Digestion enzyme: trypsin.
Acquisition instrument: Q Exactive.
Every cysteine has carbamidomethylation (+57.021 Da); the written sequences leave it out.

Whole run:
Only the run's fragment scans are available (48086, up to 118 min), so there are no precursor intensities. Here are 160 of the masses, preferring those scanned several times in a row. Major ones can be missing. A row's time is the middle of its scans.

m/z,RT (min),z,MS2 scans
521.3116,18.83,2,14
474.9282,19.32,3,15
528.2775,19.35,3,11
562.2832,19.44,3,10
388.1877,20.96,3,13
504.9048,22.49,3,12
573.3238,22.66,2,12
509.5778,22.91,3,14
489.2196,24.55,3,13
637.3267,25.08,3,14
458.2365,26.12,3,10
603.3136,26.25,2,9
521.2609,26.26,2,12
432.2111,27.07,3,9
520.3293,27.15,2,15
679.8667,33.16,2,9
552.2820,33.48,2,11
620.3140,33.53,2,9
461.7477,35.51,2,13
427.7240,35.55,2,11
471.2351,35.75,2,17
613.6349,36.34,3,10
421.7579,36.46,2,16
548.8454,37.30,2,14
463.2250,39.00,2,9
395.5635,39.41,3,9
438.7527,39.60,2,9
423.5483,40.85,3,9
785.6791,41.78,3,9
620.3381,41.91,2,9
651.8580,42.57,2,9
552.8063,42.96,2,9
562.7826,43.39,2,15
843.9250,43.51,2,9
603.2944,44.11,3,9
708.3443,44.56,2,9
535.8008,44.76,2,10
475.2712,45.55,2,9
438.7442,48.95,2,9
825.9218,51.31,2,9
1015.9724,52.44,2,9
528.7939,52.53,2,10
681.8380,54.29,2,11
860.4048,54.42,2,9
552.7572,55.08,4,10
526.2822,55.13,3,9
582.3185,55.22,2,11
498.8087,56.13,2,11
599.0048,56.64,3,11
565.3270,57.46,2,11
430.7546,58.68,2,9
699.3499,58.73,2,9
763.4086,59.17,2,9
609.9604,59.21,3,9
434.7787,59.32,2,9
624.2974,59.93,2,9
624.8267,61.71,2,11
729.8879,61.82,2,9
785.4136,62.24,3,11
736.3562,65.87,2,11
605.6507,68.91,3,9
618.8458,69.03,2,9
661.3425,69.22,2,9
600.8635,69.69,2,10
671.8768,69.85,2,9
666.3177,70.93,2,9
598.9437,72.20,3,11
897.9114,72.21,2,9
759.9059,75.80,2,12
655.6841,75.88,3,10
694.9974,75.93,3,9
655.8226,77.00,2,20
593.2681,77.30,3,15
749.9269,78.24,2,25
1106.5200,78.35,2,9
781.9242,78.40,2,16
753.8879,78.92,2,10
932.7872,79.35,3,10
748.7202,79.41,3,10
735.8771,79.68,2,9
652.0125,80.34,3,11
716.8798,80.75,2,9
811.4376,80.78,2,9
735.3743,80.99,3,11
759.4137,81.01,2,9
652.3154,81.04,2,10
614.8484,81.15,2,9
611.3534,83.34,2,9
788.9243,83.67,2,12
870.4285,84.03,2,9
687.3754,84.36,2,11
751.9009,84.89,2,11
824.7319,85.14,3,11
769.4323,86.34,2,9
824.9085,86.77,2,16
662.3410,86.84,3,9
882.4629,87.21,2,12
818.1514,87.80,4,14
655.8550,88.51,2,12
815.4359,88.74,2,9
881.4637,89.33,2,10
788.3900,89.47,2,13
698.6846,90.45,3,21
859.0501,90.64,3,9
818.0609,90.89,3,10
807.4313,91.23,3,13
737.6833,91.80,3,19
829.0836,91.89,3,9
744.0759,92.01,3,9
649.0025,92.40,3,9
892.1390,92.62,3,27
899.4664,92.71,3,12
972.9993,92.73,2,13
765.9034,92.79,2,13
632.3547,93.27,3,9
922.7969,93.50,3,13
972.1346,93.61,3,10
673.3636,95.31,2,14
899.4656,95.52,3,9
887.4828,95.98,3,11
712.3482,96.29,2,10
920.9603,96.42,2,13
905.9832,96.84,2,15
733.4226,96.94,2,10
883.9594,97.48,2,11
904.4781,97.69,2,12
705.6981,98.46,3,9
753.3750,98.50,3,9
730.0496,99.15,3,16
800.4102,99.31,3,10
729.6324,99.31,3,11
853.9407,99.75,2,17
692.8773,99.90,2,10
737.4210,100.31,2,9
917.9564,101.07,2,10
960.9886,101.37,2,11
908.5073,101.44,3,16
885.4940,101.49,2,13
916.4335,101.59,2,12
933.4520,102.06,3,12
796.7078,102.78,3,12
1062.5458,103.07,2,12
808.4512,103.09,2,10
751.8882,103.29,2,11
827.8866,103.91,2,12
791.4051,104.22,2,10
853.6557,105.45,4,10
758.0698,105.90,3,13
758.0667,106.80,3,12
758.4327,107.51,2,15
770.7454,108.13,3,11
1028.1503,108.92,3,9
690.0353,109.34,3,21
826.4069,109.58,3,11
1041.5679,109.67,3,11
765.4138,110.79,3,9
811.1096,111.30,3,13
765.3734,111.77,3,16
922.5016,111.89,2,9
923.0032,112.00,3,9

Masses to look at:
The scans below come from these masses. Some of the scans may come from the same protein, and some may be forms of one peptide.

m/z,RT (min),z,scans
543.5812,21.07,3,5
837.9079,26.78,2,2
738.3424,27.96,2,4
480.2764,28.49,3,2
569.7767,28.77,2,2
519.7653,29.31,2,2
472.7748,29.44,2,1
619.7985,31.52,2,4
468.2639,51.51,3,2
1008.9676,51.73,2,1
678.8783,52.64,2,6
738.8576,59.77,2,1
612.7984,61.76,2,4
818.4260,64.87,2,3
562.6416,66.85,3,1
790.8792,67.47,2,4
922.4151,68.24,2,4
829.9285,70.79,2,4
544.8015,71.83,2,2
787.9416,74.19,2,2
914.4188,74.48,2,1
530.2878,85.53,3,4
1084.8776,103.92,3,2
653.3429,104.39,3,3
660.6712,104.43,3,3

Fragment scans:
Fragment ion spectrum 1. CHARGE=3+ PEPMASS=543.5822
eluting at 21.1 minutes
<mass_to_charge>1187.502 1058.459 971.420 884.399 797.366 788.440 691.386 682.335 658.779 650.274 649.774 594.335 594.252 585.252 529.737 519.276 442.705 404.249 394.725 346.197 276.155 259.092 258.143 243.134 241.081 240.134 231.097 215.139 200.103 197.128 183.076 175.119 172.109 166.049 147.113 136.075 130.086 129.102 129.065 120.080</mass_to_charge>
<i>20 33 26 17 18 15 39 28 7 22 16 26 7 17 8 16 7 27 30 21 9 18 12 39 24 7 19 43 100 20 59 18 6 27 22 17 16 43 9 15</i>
Hits:
- AQIEESSSDYDKEK: 99%
Peak identities:
  129.10 y1-18
  130.09 y1-17
  136.08 Y immonium
  147.11 y1
  172.11 a2
  183.08 b2-17
  200.10 b2
  215.14 internal IE-28
  231.10 internal EE-28
  241.08 internal EE-18
  243.13 internal IE
  258.14 y2-18
  259.09 internal EE
  276.16 y2
  404.25 y3
  442.71 y7(2+)
  519.28 y4
  529.74 y9(2+)
  585.25 y10-18(2+)
  594.25 y10(2+)
  649.77 y11-18(2+)
  650.27 y11-18(2+)+i
  658.78 y11(2+)
  682.34 y5
  797.37 y6
  884.40 y7
  971.42 y8
  1058.46 y9
  1187.50 y10

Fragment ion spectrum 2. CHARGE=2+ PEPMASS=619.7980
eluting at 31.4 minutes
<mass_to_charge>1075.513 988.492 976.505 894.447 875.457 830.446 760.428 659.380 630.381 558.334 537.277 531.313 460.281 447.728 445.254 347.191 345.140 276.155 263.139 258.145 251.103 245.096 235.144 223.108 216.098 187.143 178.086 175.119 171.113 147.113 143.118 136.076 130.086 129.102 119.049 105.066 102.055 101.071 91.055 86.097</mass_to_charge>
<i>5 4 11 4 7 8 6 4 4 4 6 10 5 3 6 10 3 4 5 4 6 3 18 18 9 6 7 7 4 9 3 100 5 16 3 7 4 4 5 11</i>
Hits:
- YSDNEVALAEK: 99%
Peak identities:
  86.10 L/I immonium
  102.06 E immonium
  129.10 y1-18
  130.09 y1-17
  136.08 Y immonium
  143.12 internal VA-28
  147.11 y1
  171.11 internal VA
  223.11 a2
  251.10 b2
  258.15 y2-18
  276.16 y2
  347.19 y3
  460.28 y4
  531.31 y5
  630.38 y6
  988.49 y9

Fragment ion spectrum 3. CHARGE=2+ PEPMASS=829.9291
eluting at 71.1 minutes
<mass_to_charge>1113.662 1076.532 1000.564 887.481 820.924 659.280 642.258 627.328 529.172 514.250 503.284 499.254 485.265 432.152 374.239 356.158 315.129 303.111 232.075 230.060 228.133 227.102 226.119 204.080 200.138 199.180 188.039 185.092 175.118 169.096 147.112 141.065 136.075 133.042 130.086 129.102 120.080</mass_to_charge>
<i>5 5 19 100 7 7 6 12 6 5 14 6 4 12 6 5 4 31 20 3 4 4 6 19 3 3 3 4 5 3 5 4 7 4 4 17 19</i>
Hits:
- CAAENLIPSTVELGGK: 90%
Peak identities:
  129.10 y1-18
  130.09 y1-17
  133.04 a1
  147.11 y1
  185.09 internal PS
  200.14 internal NL-28
  204.08 a2
  228.13 internal NL
  232.08 b2
  303.11 b3
  315.13 internal AEN
  374.24 y4
  432.15 b4
  503.28 y5
  514.25 internal PSTVE
  529.17 b5-17
  642.26 b6-17
  659.28 b6
  820.92 precursor-18(2+)
  887.48 y9
  1000.56 y10

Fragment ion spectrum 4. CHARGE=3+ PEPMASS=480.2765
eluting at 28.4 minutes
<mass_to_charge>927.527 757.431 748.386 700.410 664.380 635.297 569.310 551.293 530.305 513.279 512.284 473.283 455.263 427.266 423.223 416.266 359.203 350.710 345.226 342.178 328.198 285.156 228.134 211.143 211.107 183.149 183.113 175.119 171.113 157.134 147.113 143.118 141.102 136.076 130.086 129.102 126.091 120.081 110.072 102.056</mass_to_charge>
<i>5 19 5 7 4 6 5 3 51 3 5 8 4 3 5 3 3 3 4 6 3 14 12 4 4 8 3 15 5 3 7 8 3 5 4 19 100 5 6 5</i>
Hits:
- TSNVKNLLGHISR: 90%
Peak identities:
  110.07 H immonium
  175.12 y1
  285.16 y5(2+)
  455.26 y8(2+)
  512.28 b5-18
  569.31 y5
  664.38 y6-18
  757.43 b7
  927.53 b9

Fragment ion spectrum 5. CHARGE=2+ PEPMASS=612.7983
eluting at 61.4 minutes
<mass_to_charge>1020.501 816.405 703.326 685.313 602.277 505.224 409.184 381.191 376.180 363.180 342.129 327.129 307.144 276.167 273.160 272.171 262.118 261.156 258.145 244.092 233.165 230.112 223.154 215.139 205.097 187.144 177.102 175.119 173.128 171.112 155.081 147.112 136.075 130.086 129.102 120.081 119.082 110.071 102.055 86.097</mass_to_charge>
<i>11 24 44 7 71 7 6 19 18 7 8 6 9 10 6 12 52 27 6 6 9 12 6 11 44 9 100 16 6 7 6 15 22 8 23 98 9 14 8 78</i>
Hits:
- GFGFITPEDGGK: 99%
Peak identities:
  86.10 L/I immonium
  102.06 E immonium
  120.08 F immonium
  129.10 y1-18
  130.09 y1-17
  147.11 y1
  177.10 a2
  187.14 internal IT-28
  205.10 b2
  215.14 internal IT
  261.16 y3
  262.12 b3
  342.13 internal PED
  376.18 y4
  381.19 a4
  409.18 b4
  505.22 y5
  602.28 y6
  685.31 y7-18
  703.33 y7
  816.41 y8
  1020.50 y10

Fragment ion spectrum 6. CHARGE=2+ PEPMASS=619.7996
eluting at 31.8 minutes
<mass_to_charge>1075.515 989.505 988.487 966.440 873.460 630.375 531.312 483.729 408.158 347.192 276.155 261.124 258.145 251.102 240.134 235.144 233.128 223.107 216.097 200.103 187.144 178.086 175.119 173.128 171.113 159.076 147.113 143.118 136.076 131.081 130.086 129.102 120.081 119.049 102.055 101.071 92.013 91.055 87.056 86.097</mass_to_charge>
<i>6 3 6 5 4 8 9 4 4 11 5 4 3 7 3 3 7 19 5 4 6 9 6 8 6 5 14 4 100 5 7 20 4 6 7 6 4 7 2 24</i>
Same precursor as scan 2 and at about the same time. Shared peaks include that scan's b2, y1, y2, y3, y5, y6 and y9.
Hits:
- YSDNEVALAEK: 99%
Peak identities:
  86.10 L/I immonium
  87.06 N immonium
  102.06 E immonium
  129.10 y1-18
  130.09 y1-17
  136.08 Y immonium
  143.12 internal VA-28
  147.11 y1
  171.11 internal VA
  223.11 a2
  251.10 b2
  258.15 y2-18
  276.16 y2
  347.19 y3
  531.31 y5
  630.38 y6
  873.46 y8
  988.49 y9
  1075.52 y10

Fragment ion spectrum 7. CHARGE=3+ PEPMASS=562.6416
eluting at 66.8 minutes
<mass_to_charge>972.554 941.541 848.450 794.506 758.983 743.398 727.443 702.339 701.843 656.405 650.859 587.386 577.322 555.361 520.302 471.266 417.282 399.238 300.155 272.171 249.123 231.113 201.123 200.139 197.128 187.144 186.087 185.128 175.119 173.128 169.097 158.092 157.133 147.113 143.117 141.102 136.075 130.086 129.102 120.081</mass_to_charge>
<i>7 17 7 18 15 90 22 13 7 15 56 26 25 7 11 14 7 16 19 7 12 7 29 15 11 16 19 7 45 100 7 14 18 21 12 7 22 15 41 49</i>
Hits:
- SLGQFNLEGIRPAQR: 99%
Peak identities:
  120.08 F immonium
  141.10 internal PA-28
  158.09 y1-17
  169.10 internal PA
  173.13 a2
  175.12 y1
  186.09 internal GQ
  201.12 b2
  399.24 y7(2+)
  471.27 y4
  520.30 y9(2+)
  577.32 y10(2+)
  650.86 y11(2+)
  743.40 y13(2+)
Likely also present: ALDVATGILPR [z=2] - b2 185.13, y2 272.17, b3 300.16, y5 555.36, y6 656.41, y7 727.44, y9 941.54

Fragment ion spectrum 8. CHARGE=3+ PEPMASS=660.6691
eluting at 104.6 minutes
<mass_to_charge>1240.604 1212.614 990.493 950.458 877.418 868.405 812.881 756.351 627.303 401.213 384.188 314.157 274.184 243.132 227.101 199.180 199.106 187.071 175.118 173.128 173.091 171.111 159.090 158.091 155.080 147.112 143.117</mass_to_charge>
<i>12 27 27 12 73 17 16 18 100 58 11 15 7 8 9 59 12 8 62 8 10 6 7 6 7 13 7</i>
Hits:
- IIELAEALDSYIPEPER with a sodium ion in place of a proton (+21.982 Da); the site is not settled: 90%
Peak identities:
  158.09 y1-17
  175.12 y1
  199.11 internal PE-28
  199.18 a2
  227.10 internal PE
  243.13 internal IE
  314.16 y5(2+)
  384.19 y3-17
  401.21 y3
  627.30 y5
  756.35 y13(2+)
  812.88 y14(2+)
  868.41 y15-18(2+)
  877.42 y15(2+)
  990.49 b9
  1212.61 a11
  1240.60 b11

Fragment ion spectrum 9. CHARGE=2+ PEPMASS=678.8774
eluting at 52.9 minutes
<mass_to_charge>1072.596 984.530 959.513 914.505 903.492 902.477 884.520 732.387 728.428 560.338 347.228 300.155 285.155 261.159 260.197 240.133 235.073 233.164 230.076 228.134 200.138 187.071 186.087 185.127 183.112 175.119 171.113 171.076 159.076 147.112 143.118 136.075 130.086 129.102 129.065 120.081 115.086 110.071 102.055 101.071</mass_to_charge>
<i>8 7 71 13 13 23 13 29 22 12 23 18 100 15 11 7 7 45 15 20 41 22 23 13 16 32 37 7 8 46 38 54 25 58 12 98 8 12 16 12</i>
Hits:
- VANLGGLGDNVTVK: 99%
Peak identities:
  129.10 y1-18
  130.09 y1-17
  143.12 a2
  147.11 y1
  171.11 b2
  228.13 internal LGG
  285.16 b3
  347.23 y3
  560.34 y5
  732.39 y7
  959.51 y10
  1072.60 y11

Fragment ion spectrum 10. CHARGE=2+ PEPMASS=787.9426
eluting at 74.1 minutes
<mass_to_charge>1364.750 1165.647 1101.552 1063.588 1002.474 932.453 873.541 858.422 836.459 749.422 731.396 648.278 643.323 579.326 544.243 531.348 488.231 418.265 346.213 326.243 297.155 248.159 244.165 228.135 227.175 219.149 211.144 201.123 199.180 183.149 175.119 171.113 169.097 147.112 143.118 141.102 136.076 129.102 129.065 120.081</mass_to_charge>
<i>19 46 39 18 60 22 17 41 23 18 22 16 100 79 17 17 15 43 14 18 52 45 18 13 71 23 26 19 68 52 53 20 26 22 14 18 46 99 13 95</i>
Hits:
- IPAQYETQLLGITK: 99%
Peak identities:
  129.10 y1-18
  136.08 Y immonium
  147.11 y1
  183.15 a2
  211.14 b2
  248.16 y2
  297.16 internal PAQ
  418.27 y4
  531.35 y5
  731.40 y13(2+)
  873.54 y8
  1165.65 y10
  1364.75 y12

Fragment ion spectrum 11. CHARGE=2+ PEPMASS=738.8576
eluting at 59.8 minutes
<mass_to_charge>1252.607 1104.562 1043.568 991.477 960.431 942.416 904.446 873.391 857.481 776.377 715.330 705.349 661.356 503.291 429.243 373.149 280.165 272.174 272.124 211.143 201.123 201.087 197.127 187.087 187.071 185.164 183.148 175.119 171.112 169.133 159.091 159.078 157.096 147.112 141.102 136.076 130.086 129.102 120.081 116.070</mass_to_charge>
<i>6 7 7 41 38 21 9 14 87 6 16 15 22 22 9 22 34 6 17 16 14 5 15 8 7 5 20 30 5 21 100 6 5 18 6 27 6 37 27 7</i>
Hits:
- DAWISQASDGLSAR: 99%
Peak identities:
  159.08 a2
  159.09 W immonium
  175.12 y1
  187.07 b2
  373.15 b3
  429.24 y4-17
  503.29 y5
  705.35 y7
  904.45 y9
  991.48 y10
  1104.56 y11

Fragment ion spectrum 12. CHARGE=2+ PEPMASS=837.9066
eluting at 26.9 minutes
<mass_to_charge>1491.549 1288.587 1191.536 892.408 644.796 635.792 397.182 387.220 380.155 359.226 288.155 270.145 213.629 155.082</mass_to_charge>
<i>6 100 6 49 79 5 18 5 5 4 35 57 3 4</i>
Hits:
- VTSVSQFEGADIMYK: 60%
Peak identities:
  270.15 b3-18
  288.16 b3
  387.22 b4
  635.79 y11-18(2+)
  644.80 y11(2+)
  1288.59 y11

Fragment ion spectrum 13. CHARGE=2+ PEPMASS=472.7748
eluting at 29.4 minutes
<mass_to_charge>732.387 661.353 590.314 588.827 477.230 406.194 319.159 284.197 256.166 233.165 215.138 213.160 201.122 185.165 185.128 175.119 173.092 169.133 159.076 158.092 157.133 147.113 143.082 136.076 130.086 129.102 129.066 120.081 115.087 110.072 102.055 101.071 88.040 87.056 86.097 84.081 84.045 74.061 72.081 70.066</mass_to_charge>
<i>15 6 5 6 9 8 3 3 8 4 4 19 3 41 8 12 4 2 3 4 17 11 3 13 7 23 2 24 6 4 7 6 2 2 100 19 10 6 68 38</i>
Hits:
- VLAAIASGDK: 99%
Peak identities:
  72.08 V immonium
  84.08 K-17 immonium
  86.10 L/I immonium
  88.04 D immonium
  115.09 internal AA-28
  129.10 y1-18
  130.09 y1-17
  143.08 internal AA
  147.11 y1
  157.13 internal LA-28
  159.08 internal AS
  185.13 internal LA
  185.17 a2
  213.16 b2
  256.17 internal LAA
  284.20 b3
  319.16 y3
  406.19 y4
  477.23 y5
  590.31 y6
  661.35 y7
  732.39 y8

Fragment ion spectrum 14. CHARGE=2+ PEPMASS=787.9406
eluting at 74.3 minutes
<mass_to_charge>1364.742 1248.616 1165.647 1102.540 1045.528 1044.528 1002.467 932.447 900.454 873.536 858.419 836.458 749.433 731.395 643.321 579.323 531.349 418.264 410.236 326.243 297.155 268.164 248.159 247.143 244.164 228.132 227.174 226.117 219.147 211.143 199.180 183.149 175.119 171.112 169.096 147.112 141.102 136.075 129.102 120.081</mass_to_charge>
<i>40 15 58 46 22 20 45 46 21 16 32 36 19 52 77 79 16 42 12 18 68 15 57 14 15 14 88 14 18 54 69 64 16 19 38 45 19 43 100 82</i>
The same precursor as scan 10 and at about the same time. The peaks in common include scan 10's y1, y2, y4, y5, y8, y10, y12 and y13(2+).
Hits:
- IPAQYETQLLGITK: 99%
Peak identities:
  129.10 y1-18
  136.08 Y immonium
  147.11 y1
  183.15 a2
  211.14 b2
  248.16 y2
  297.16 internal PAQ
  410.24 b4
  418.26 y4
  531.35 y5
  731.40 y13(2+)
  873.54 y8
  1044.53 b9
  1045.53 b9+i
  1165.65 y10
  1364.74 y12

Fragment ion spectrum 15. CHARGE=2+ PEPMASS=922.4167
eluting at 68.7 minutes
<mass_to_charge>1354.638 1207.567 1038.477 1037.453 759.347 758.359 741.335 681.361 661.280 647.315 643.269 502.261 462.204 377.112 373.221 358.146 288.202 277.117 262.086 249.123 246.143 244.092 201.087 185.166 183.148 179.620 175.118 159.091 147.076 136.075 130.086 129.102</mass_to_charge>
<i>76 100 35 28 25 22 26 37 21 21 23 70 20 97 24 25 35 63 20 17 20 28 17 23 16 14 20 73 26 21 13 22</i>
Hits:
- M(+15.99)NDLFGLNSNGYPTER: 90%
Peak identities:
  136.08 Y immonium
  175.12 y1
  262.09 b2
  377.11 b3
  502.26 y4
  647.32 y5-18
  1037.45 y9
  1207.57 y11
  1354.64 y12

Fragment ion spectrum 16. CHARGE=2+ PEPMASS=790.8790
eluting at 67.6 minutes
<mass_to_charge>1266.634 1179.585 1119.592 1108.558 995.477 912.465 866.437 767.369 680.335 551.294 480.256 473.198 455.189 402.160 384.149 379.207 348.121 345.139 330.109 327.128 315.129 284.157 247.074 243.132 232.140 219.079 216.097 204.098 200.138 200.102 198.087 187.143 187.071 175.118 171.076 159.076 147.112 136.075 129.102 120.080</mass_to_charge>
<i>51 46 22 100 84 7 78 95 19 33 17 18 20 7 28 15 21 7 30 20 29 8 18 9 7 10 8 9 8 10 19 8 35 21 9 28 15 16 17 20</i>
Hits:
- DAQSALEVSEATFGR: 99%
Peak identities:
  120.08 F immonium
  159.08 a2
  175.12 y1
  187.07 b2
  198.09 internal QS-18
  200.10 internal AQ
  216.10 internal QS
  232.14 y2
  243.13 internal LE
  315.13 b3
  379.21 y3
  384.15 b4-18
  402.16 b4
  455.19 b5-18
  473.20 b5
  480.26 y4
  551.29 y5
  680.34 y6
  767.37 y7
  866.44 y8
  995.48 y9
  1108.56 y10
  1179.59 y11
  1266.63 y12

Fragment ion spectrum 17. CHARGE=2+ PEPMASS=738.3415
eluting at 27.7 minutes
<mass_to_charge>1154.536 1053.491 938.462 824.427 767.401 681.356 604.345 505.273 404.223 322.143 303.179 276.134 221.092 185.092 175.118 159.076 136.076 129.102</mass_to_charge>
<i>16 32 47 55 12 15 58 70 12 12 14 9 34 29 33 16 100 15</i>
Hits:
- YGTTDNGYVTTGAR: 99%
Peak identities:
  136.08 Y immonium
  159.08 internal GT
  175.12 y1
  221.09 b2
  303.18 y3
  322.14 b3
  404.22 y4
  505.27 y5
  604.35 y6
  767.40 y7
  824.43 y8
  938.46 y9
  1053.49 y10
  1154.54 y11

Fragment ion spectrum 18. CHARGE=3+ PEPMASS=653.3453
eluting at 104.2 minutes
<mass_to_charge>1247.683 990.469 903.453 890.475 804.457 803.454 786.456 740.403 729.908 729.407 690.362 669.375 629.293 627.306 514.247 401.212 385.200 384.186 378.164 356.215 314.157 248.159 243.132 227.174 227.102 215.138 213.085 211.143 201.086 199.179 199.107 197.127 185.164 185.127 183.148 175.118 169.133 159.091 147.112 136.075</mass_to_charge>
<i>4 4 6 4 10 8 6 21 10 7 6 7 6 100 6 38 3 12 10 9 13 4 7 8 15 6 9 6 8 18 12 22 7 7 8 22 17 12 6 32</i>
Relative to scan 8, this peptide measures about 21.97 Da lighter. Shared peaks include scan 8's y1, y3, y5 and y5(2+).
Hits:
- IIELAEALDSYIPEPER: 99%
Peak identities:
  136.08 Y immonium
  175.12 y1
  183.15 internal IP-28
  185.13 internal LA
  199.11 internal PE-28
  199.18 a2
  201.09 internal AE
  211.14 internal IP
  215.14 internal IE-28
  227.10 internal PE
  227.17 b2
  243.13 internal IE
  314.16 y5(2+)
  356.22 b3
  384.19 y3-17
  401.21 y3
  627.31 y5
  669.38 b6
  903.45 y7

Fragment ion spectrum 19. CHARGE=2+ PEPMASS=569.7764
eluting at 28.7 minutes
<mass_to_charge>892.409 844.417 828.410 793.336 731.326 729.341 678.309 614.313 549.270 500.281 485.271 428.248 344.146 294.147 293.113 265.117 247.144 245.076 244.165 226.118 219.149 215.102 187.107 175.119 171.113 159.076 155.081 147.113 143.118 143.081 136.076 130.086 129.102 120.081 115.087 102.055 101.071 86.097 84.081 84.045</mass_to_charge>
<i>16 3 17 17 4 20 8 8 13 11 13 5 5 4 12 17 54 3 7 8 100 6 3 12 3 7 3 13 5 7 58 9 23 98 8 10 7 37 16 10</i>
Hits:
- VFVDEGPTM(+15.99)K: 99%
Peak identities:
  84.05 E-18 immonium
  84.08 K-17 immonium
  102.06 E immonium
  120.08 F immonium
  129.10 y1-18
  130.09 y1-17
  147.11 y1
  155.08 internal GP
  187.11 internal VD-28
  215.10 internal VD
  219.15 a2
  245.08 internal DE
  247.14 b2
  294.15 y2
  344.15 internal VDE
  428.25 y4-64
  485.27 y5-64
  549.27 y5
  614.31 y6-64
  678.31 y6
  729.34 y7-64
  793.34 y7
  828.41 y8-64
  892.41 y8

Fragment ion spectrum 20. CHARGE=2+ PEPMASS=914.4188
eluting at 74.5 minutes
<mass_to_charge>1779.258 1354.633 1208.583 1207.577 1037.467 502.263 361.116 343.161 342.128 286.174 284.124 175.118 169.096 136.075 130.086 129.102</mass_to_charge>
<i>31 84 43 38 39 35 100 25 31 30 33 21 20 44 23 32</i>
Compared with scan 15, the neutral mass is about 16.00 Da lighter. Shared peaks include that scan's y1, y4, y9, y11 and y12. Shifted by that mass: that scan's b3 to 361.12.
Hits:
- MNDLFGLNSNGYPTER: 90%
Peak identities:
  136.08 Y immonium
  175.12 y1
  343.16 internal NDL
  361.12 b3
  502.26 y4
  1037.47 y9
  1207.58 y11
  1208.58 y11+i
  1354.63 y12

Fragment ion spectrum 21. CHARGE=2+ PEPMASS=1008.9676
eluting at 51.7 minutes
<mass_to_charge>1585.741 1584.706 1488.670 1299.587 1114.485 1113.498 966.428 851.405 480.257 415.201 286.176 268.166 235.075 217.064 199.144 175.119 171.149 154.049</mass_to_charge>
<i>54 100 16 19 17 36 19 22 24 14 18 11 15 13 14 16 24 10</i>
Hits:
- VVSM(+15.99)PSTSVFDQQDAAYR: 99%
Peak identities:
  171.15 a2
  175.12 y1
  199.14 b2
  217.06 internal SM(+15.99)-18
  235.08 internal SM(+15.99)
  268.17 b3-18
  286.18 b3
  415.20 b4-18
  480.26 y4
  851.41 y7
  966.43 y8
  1113.50 y9
  1299.59 y11

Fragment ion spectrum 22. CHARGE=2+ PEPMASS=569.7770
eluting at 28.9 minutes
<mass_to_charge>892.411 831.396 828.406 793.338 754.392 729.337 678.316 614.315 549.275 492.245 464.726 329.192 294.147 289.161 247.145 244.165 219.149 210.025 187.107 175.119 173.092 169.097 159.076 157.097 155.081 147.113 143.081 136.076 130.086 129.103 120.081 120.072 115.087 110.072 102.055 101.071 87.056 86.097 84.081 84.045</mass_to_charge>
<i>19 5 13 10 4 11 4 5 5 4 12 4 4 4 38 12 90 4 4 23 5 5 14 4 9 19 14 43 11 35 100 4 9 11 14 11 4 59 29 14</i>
Same precursor as scan 19 and at about the same time. Shared peaks include scan 19's b2, y1, y2, y5, y6, y7 and y8.
Hits:
- VFVDEGPTM(+15.99)K: 99%
Peak identities:
  84.05 E-18 immonium
  84.08 K-17 immonium
  102.06 E immonium
  120.08 F immonium
  129.10 y1-18
  130.09 y1-17
  147.11 y1
  155.08 internal GP
  219.15 a2
  247.15 b2
  294.15 y2
  492.25 y4
  549.28 y5
  614.32 y6-64
  678.32 y6
  729.34 y7-64
  793.34 y7
  828.41 y8-64
  892.41 y8

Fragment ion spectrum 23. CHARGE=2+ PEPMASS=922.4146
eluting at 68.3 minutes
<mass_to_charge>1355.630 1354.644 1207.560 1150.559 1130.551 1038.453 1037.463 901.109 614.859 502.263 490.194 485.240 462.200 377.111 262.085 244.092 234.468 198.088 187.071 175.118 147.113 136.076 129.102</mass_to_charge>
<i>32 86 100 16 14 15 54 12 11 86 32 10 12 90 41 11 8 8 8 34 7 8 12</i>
Same precursor as scan 15 and at about the same time. The peaks in common include that scan's b2, b3, y1, y4, y9, y11 and y12.
Hits:
- M(+15.99)NDLFGLNSNGYPTER: 99%
Peak identities:
  136.08 Y immonium
  175.12 y1
  198.09 b2-64
  262.09 b2
  377.11 b3
  462.20 a4
  485.24 y4-17
  490.19 b4
  502.26 y4
  1037.46 y9
  1150.56 y10
  1207.56 y11
  1354.64 y12

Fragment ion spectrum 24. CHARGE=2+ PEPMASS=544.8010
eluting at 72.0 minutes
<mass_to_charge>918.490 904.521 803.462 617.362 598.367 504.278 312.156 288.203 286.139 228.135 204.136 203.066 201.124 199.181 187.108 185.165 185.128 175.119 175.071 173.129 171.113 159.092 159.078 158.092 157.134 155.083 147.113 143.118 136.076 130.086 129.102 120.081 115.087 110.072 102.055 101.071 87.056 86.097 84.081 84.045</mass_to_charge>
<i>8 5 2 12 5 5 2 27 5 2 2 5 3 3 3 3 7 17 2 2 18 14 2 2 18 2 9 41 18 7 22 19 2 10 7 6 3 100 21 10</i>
Hits:
- GIDSVLTDIR: 99%
Peak identities:
  86.10 L/I immonium
  143.12 a2
  158.09 y1-17
  171.11 b2
  175.07 internal DS-28
  175.12 y1
  187.11 internal SV
  203.07 internal DS
  286.14 b3
  288.20 y2
  504.28 y4
  617.36 y5
  803.46 y7
  918.49 y8

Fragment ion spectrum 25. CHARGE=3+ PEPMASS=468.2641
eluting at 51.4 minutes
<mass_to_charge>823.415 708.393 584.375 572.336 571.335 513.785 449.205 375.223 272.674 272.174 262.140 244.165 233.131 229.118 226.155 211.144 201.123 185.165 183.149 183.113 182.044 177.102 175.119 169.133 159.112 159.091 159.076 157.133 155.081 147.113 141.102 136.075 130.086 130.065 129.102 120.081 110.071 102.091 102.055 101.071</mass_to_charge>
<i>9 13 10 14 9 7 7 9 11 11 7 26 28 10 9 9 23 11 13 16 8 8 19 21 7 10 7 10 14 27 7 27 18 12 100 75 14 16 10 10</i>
Hits:
- M(+15.99)IPGFEKPIVGAK: 90%
Peak identities:
  102.06 E immonium
  120.08 F immonium
  129.10 y1-18
  130.09 y1-17
  147.11 y1
  201.12 y2-17
  233.13 a2
  244.17 y5(2+)
  584.38 y6

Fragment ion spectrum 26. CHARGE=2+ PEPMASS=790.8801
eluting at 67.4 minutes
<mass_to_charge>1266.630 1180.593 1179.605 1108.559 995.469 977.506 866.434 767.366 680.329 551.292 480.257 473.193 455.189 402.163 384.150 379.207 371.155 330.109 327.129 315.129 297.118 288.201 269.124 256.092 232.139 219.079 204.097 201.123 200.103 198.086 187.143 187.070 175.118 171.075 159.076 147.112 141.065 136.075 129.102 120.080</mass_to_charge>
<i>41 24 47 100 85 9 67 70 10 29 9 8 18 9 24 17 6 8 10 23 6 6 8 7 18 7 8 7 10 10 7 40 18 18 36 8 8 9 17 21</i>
Same precursor as scan 16 and at about the same time. Recurring here: scan 16's y5, y6, y7, y8, y9, y10, y11 and y12.
Hits:
- DAQSALEVSEATFGR: 99%
Peak identities:
  120.08 F immonium
  159.08 a2
  175.12 y1
  187.07 b2
  200.10 internal AQ
  232.14 y2
  297.12 b3-18
  315.13 b3
  379.21 y3
  384.15 b4-18
  402.16 b4
  455.19 b5-18
  473.19 b5
  480.26 y4
  551.29 y5
  680.33 y6
  767.37 y7
  866.43 y8
  995.47 y9
  1108.56 y10
  1179.61 y11
  1266.63 y12

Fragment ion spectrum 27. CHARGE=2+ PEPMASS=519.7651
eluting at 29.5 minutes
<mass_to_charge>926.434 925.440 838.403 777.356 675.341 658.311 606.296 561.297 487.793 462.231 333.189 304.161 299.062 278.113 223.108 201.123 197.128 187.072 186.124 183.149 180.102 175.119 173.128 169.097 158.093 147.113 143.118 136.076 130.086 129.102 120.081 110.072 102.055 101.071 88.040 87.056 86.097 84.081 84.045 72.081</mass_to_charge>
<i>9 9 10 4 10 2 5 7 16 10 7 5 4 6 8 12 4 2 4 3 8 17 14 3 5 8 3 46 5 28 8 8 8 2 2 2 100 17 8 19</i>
Hits:
- ISYNVESAR: 99%
Peak identities:
  72.08 V immonium
  84.05 E-18 immonium
  86.10 L/I immonium
  87.06 N immonium
  102.06 E immonium
  136.08 Y immonium
  158.09 y1-17
  173.13 a2
  175.12 y1
  201.12 b2
  223.11 y4-17(2+)
  278.11 internal YN
  333.19 y3
  462.23 y4
  561.30 y5
  658.31 y6-17
  675.34 y6
  838.40 y7
  925.44 y8

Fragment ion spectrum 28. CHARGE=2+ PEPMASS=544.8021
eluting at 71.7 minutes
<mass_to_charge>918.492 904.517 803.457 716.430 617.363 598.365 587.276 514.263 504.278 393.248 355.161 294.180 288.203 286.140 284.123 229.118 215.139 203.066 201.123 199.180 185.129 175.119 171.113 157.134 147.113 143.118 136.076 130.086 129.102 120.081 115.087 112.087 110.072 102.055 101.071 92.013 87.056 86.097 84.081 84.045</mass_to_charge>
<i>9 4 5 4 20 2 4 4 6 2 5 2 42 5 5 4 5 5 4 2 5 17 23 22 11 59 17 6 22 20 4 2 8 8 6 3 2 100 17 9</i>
Same precursor as scan 24 and at about the same time. Recurring here: that scan's b2, b3, y1, y2, y4, y5, y7 and y8.
Hits:
- GIDSVLTDIR: 99%
Peak identities:
  86.10 L/I immonium
  112.09 R-17 immonium
  143.12 a2
  171.11 b2
  175.12 y1
  201.12 internal ID-28
  203.07 internal DS
  215.14 internal LT
  229.12 internal ID
  286.14 b3
  288.20 y2
  355.16 b4-18
  504.28 y4
  617.36 y5
  716.43 y6
  803.46 y7
  918.49 y8

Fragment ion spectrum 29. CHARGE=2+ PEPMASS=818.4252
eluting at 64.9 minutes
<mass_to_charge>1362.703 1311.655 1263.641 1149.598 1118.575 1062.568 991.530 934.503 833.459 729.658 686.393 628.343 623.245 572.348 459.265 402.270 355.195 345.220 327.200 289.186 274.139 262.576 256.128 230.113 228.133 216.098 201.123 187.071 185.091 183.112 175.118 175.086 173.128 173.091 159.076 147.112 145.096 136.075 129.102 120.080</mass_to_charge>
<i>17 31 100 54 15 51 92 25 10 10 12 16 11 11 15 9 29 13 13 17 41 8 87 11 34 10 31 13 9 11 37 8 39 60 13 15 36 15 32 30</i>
Hits:
- TATVNSAGTFNLNGLR: 99%
Peak identities:
  120.08 F immonium
  145.10 a2
  159.08 internal SA
  173.09 b2
  173.13 internal TV-28
  175.12 y1
  183.11 internal TV-18
  201.12 internal TV
  216.10 internal SAG
  228.13 internal NL
  230.11 internal AGT
  256.13 b3-18
  274.14 b3
  345.22 y3
  355.20 b4-18
  459.27 y4
  572.35 y5
  686.39 y6
  833.46 y7
  934.50 y8
  991.53 y9
  1062.57 y10
  1149.60 y11
  1263.64 y12
  1362.70 y13

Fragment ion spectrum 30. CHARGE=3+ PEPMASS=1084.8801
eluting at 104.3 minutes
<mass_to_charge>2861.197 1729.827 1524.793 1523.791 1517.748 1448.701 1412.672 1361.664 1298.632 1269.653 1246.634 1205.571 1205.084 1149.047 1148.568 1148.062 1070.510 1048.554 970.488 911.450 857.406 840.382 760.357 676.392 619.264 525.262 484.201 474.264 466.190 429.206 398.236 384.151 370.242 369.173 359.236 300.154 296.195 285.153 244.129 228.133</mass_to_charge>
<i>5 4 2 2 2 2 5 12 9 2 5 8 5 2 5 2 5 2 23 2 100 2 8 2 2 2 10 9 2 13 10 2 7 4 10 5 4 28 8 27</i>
Hits:
- NLGIPVVSIVDTNSNPDGVDYIIPGNDDAIR: 90%
Peak identities:
  228.13 b2
  285.15 b3
  296.20 internal PVV
  300.15 internal DAI
  359.24 y3
  369.17 internal PDGV
  370.24 a4
  384.15 internal NPDG
  398.24 b4
  429.21 y8(2+)
  474.26 y4
  484.20 internal PDGVD
  676.39 b7-17
  760.36 y7
  840.38 y8-17
  857.41 y8
  970.49 y9
  1246.63 y11
  1361.66 y12
  1517.75 y14
  1523.79 b15
  1524.79 b15+i
  1729.83 y16

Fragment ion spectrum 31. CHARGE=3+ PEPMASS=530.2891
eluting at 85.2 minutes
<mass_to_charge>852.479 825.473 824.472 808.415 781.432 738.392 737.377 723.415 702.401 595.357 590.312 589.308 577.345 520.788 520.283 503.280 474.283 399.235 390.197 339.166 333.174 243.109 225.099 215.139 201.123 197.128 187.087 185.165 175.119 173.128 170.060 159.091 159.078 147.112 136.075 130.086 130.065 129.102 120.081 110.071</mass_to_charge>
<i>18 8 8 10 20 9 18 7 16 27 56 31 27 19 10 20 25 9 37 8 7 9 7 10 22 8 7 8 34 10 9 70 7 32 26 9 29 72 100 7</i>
Hits:
- EIRPVWAFSLGGEK: 99%
Peak identities:
  120.08 F immonium
  129.10 y1-18
  130.09 y1-17
  147.11 y1
  159.09 W immonium
  173.13 internal SL-28
  187.09 y4-17(2+)
  197.13 internal PV
  201.12 internal SL
  215.14 a2
  333.17 y3
  390.20 y4
  399.24 b3
  503.28 y5
  577.35 b5-18
  590.31 y6
  595.36 b5
  737.38 y7
  781.43 b6
  808.42 y8
  824.47 a7
  825.47 a7+i
  852.48 b7

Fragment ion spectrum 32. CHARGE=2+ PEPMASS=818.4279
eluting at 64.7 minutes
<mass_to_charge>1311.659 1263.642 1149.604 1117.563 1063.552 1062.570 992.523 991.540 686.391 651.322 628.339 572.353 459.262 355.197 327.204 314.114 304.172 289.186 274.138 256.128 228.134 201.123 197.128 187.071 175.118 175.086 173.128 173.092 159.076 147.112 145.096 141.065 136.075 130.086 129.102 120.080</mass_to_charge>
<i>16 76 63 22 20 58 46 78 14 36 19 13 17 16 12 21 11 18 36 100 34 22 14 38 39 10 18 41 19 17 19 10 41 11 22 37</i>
Same precursor as scan 29 and at about the same time. Recurring here: scan 29's y1, y4, y5, y6, y9, y10, y11 and y12.
Hits:
- TATVNSAGTFNLNGLR: 99%
Peak identities:
  120.08 F immonium
  141.07 internal SA-18
  145.10 a2
  159.08 internal SA
  173.09 b2
  173.13 internal TV-28
  175.12 y1
  201.12 internal TV
  228.13 internal NL
  256.13 b3-18
  274.14 b3
  355.20 b4-18
  459.26 y4
  572.35 y5
  686.39 y6
  991.54 y9
  1062.57 y10
  1149.60 y11
  1263.64 y12

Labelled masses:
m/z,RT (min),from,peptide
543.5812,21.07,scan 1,AQIEESSSDYDKEK
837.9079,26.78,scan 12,VTSVSQFEGADIMYK (uncertain)
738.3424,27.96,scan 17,YGTTDNGYVTTGAR
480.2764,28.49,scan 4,TSNVKNLLGHISR
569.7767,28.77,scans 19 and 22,VFVDEGPTM(+15.99)K
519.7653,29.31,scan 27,ISYNVESAR
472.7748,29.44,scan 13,VLAAIASGDK
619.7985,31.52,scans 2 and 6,YSDNEVALAEK
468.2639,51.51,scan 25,M(+15.99)IPGFEKPIVGAK
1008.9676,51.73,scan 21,VVSM(+15.99)PSTSVFDQQDAAYR
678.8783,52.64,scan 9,VANLGGLGDNVTVK
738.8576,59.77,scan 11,DAWISQASDGLSAR
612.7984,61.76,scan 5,GFGFITPEDGGK
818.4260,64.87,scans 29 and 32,TATVNSAGTFNLNGLR
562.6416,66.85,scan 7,SLGQFNLEGIRPAQR
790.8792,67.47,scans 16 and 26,DAQSALEVSEATFGR
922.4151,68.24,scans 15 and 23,M(+15.99)NDLFGLNSNGYPTER
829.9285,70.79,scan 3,CAAENLIPSTVELGGK
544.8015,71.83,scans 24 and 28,GIDSVLTDIR
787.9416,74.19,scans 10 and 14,IPAQYETQLLGITK
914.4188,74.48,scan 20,MNDLFGLNSNGYPTER
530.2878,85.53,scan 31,EIRPVWAFSLGGEK
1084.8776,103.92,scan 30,NLGIPVVSIVDTNSNPDGVDYIIPGNDDAIR
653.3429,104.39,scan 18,IIELAEALDSYIPEPER
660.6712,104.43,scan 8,"IIELAEALDSYIPEPER and a sodium ion in place of a proton (+21.982 Da), position not fixed by the fragments"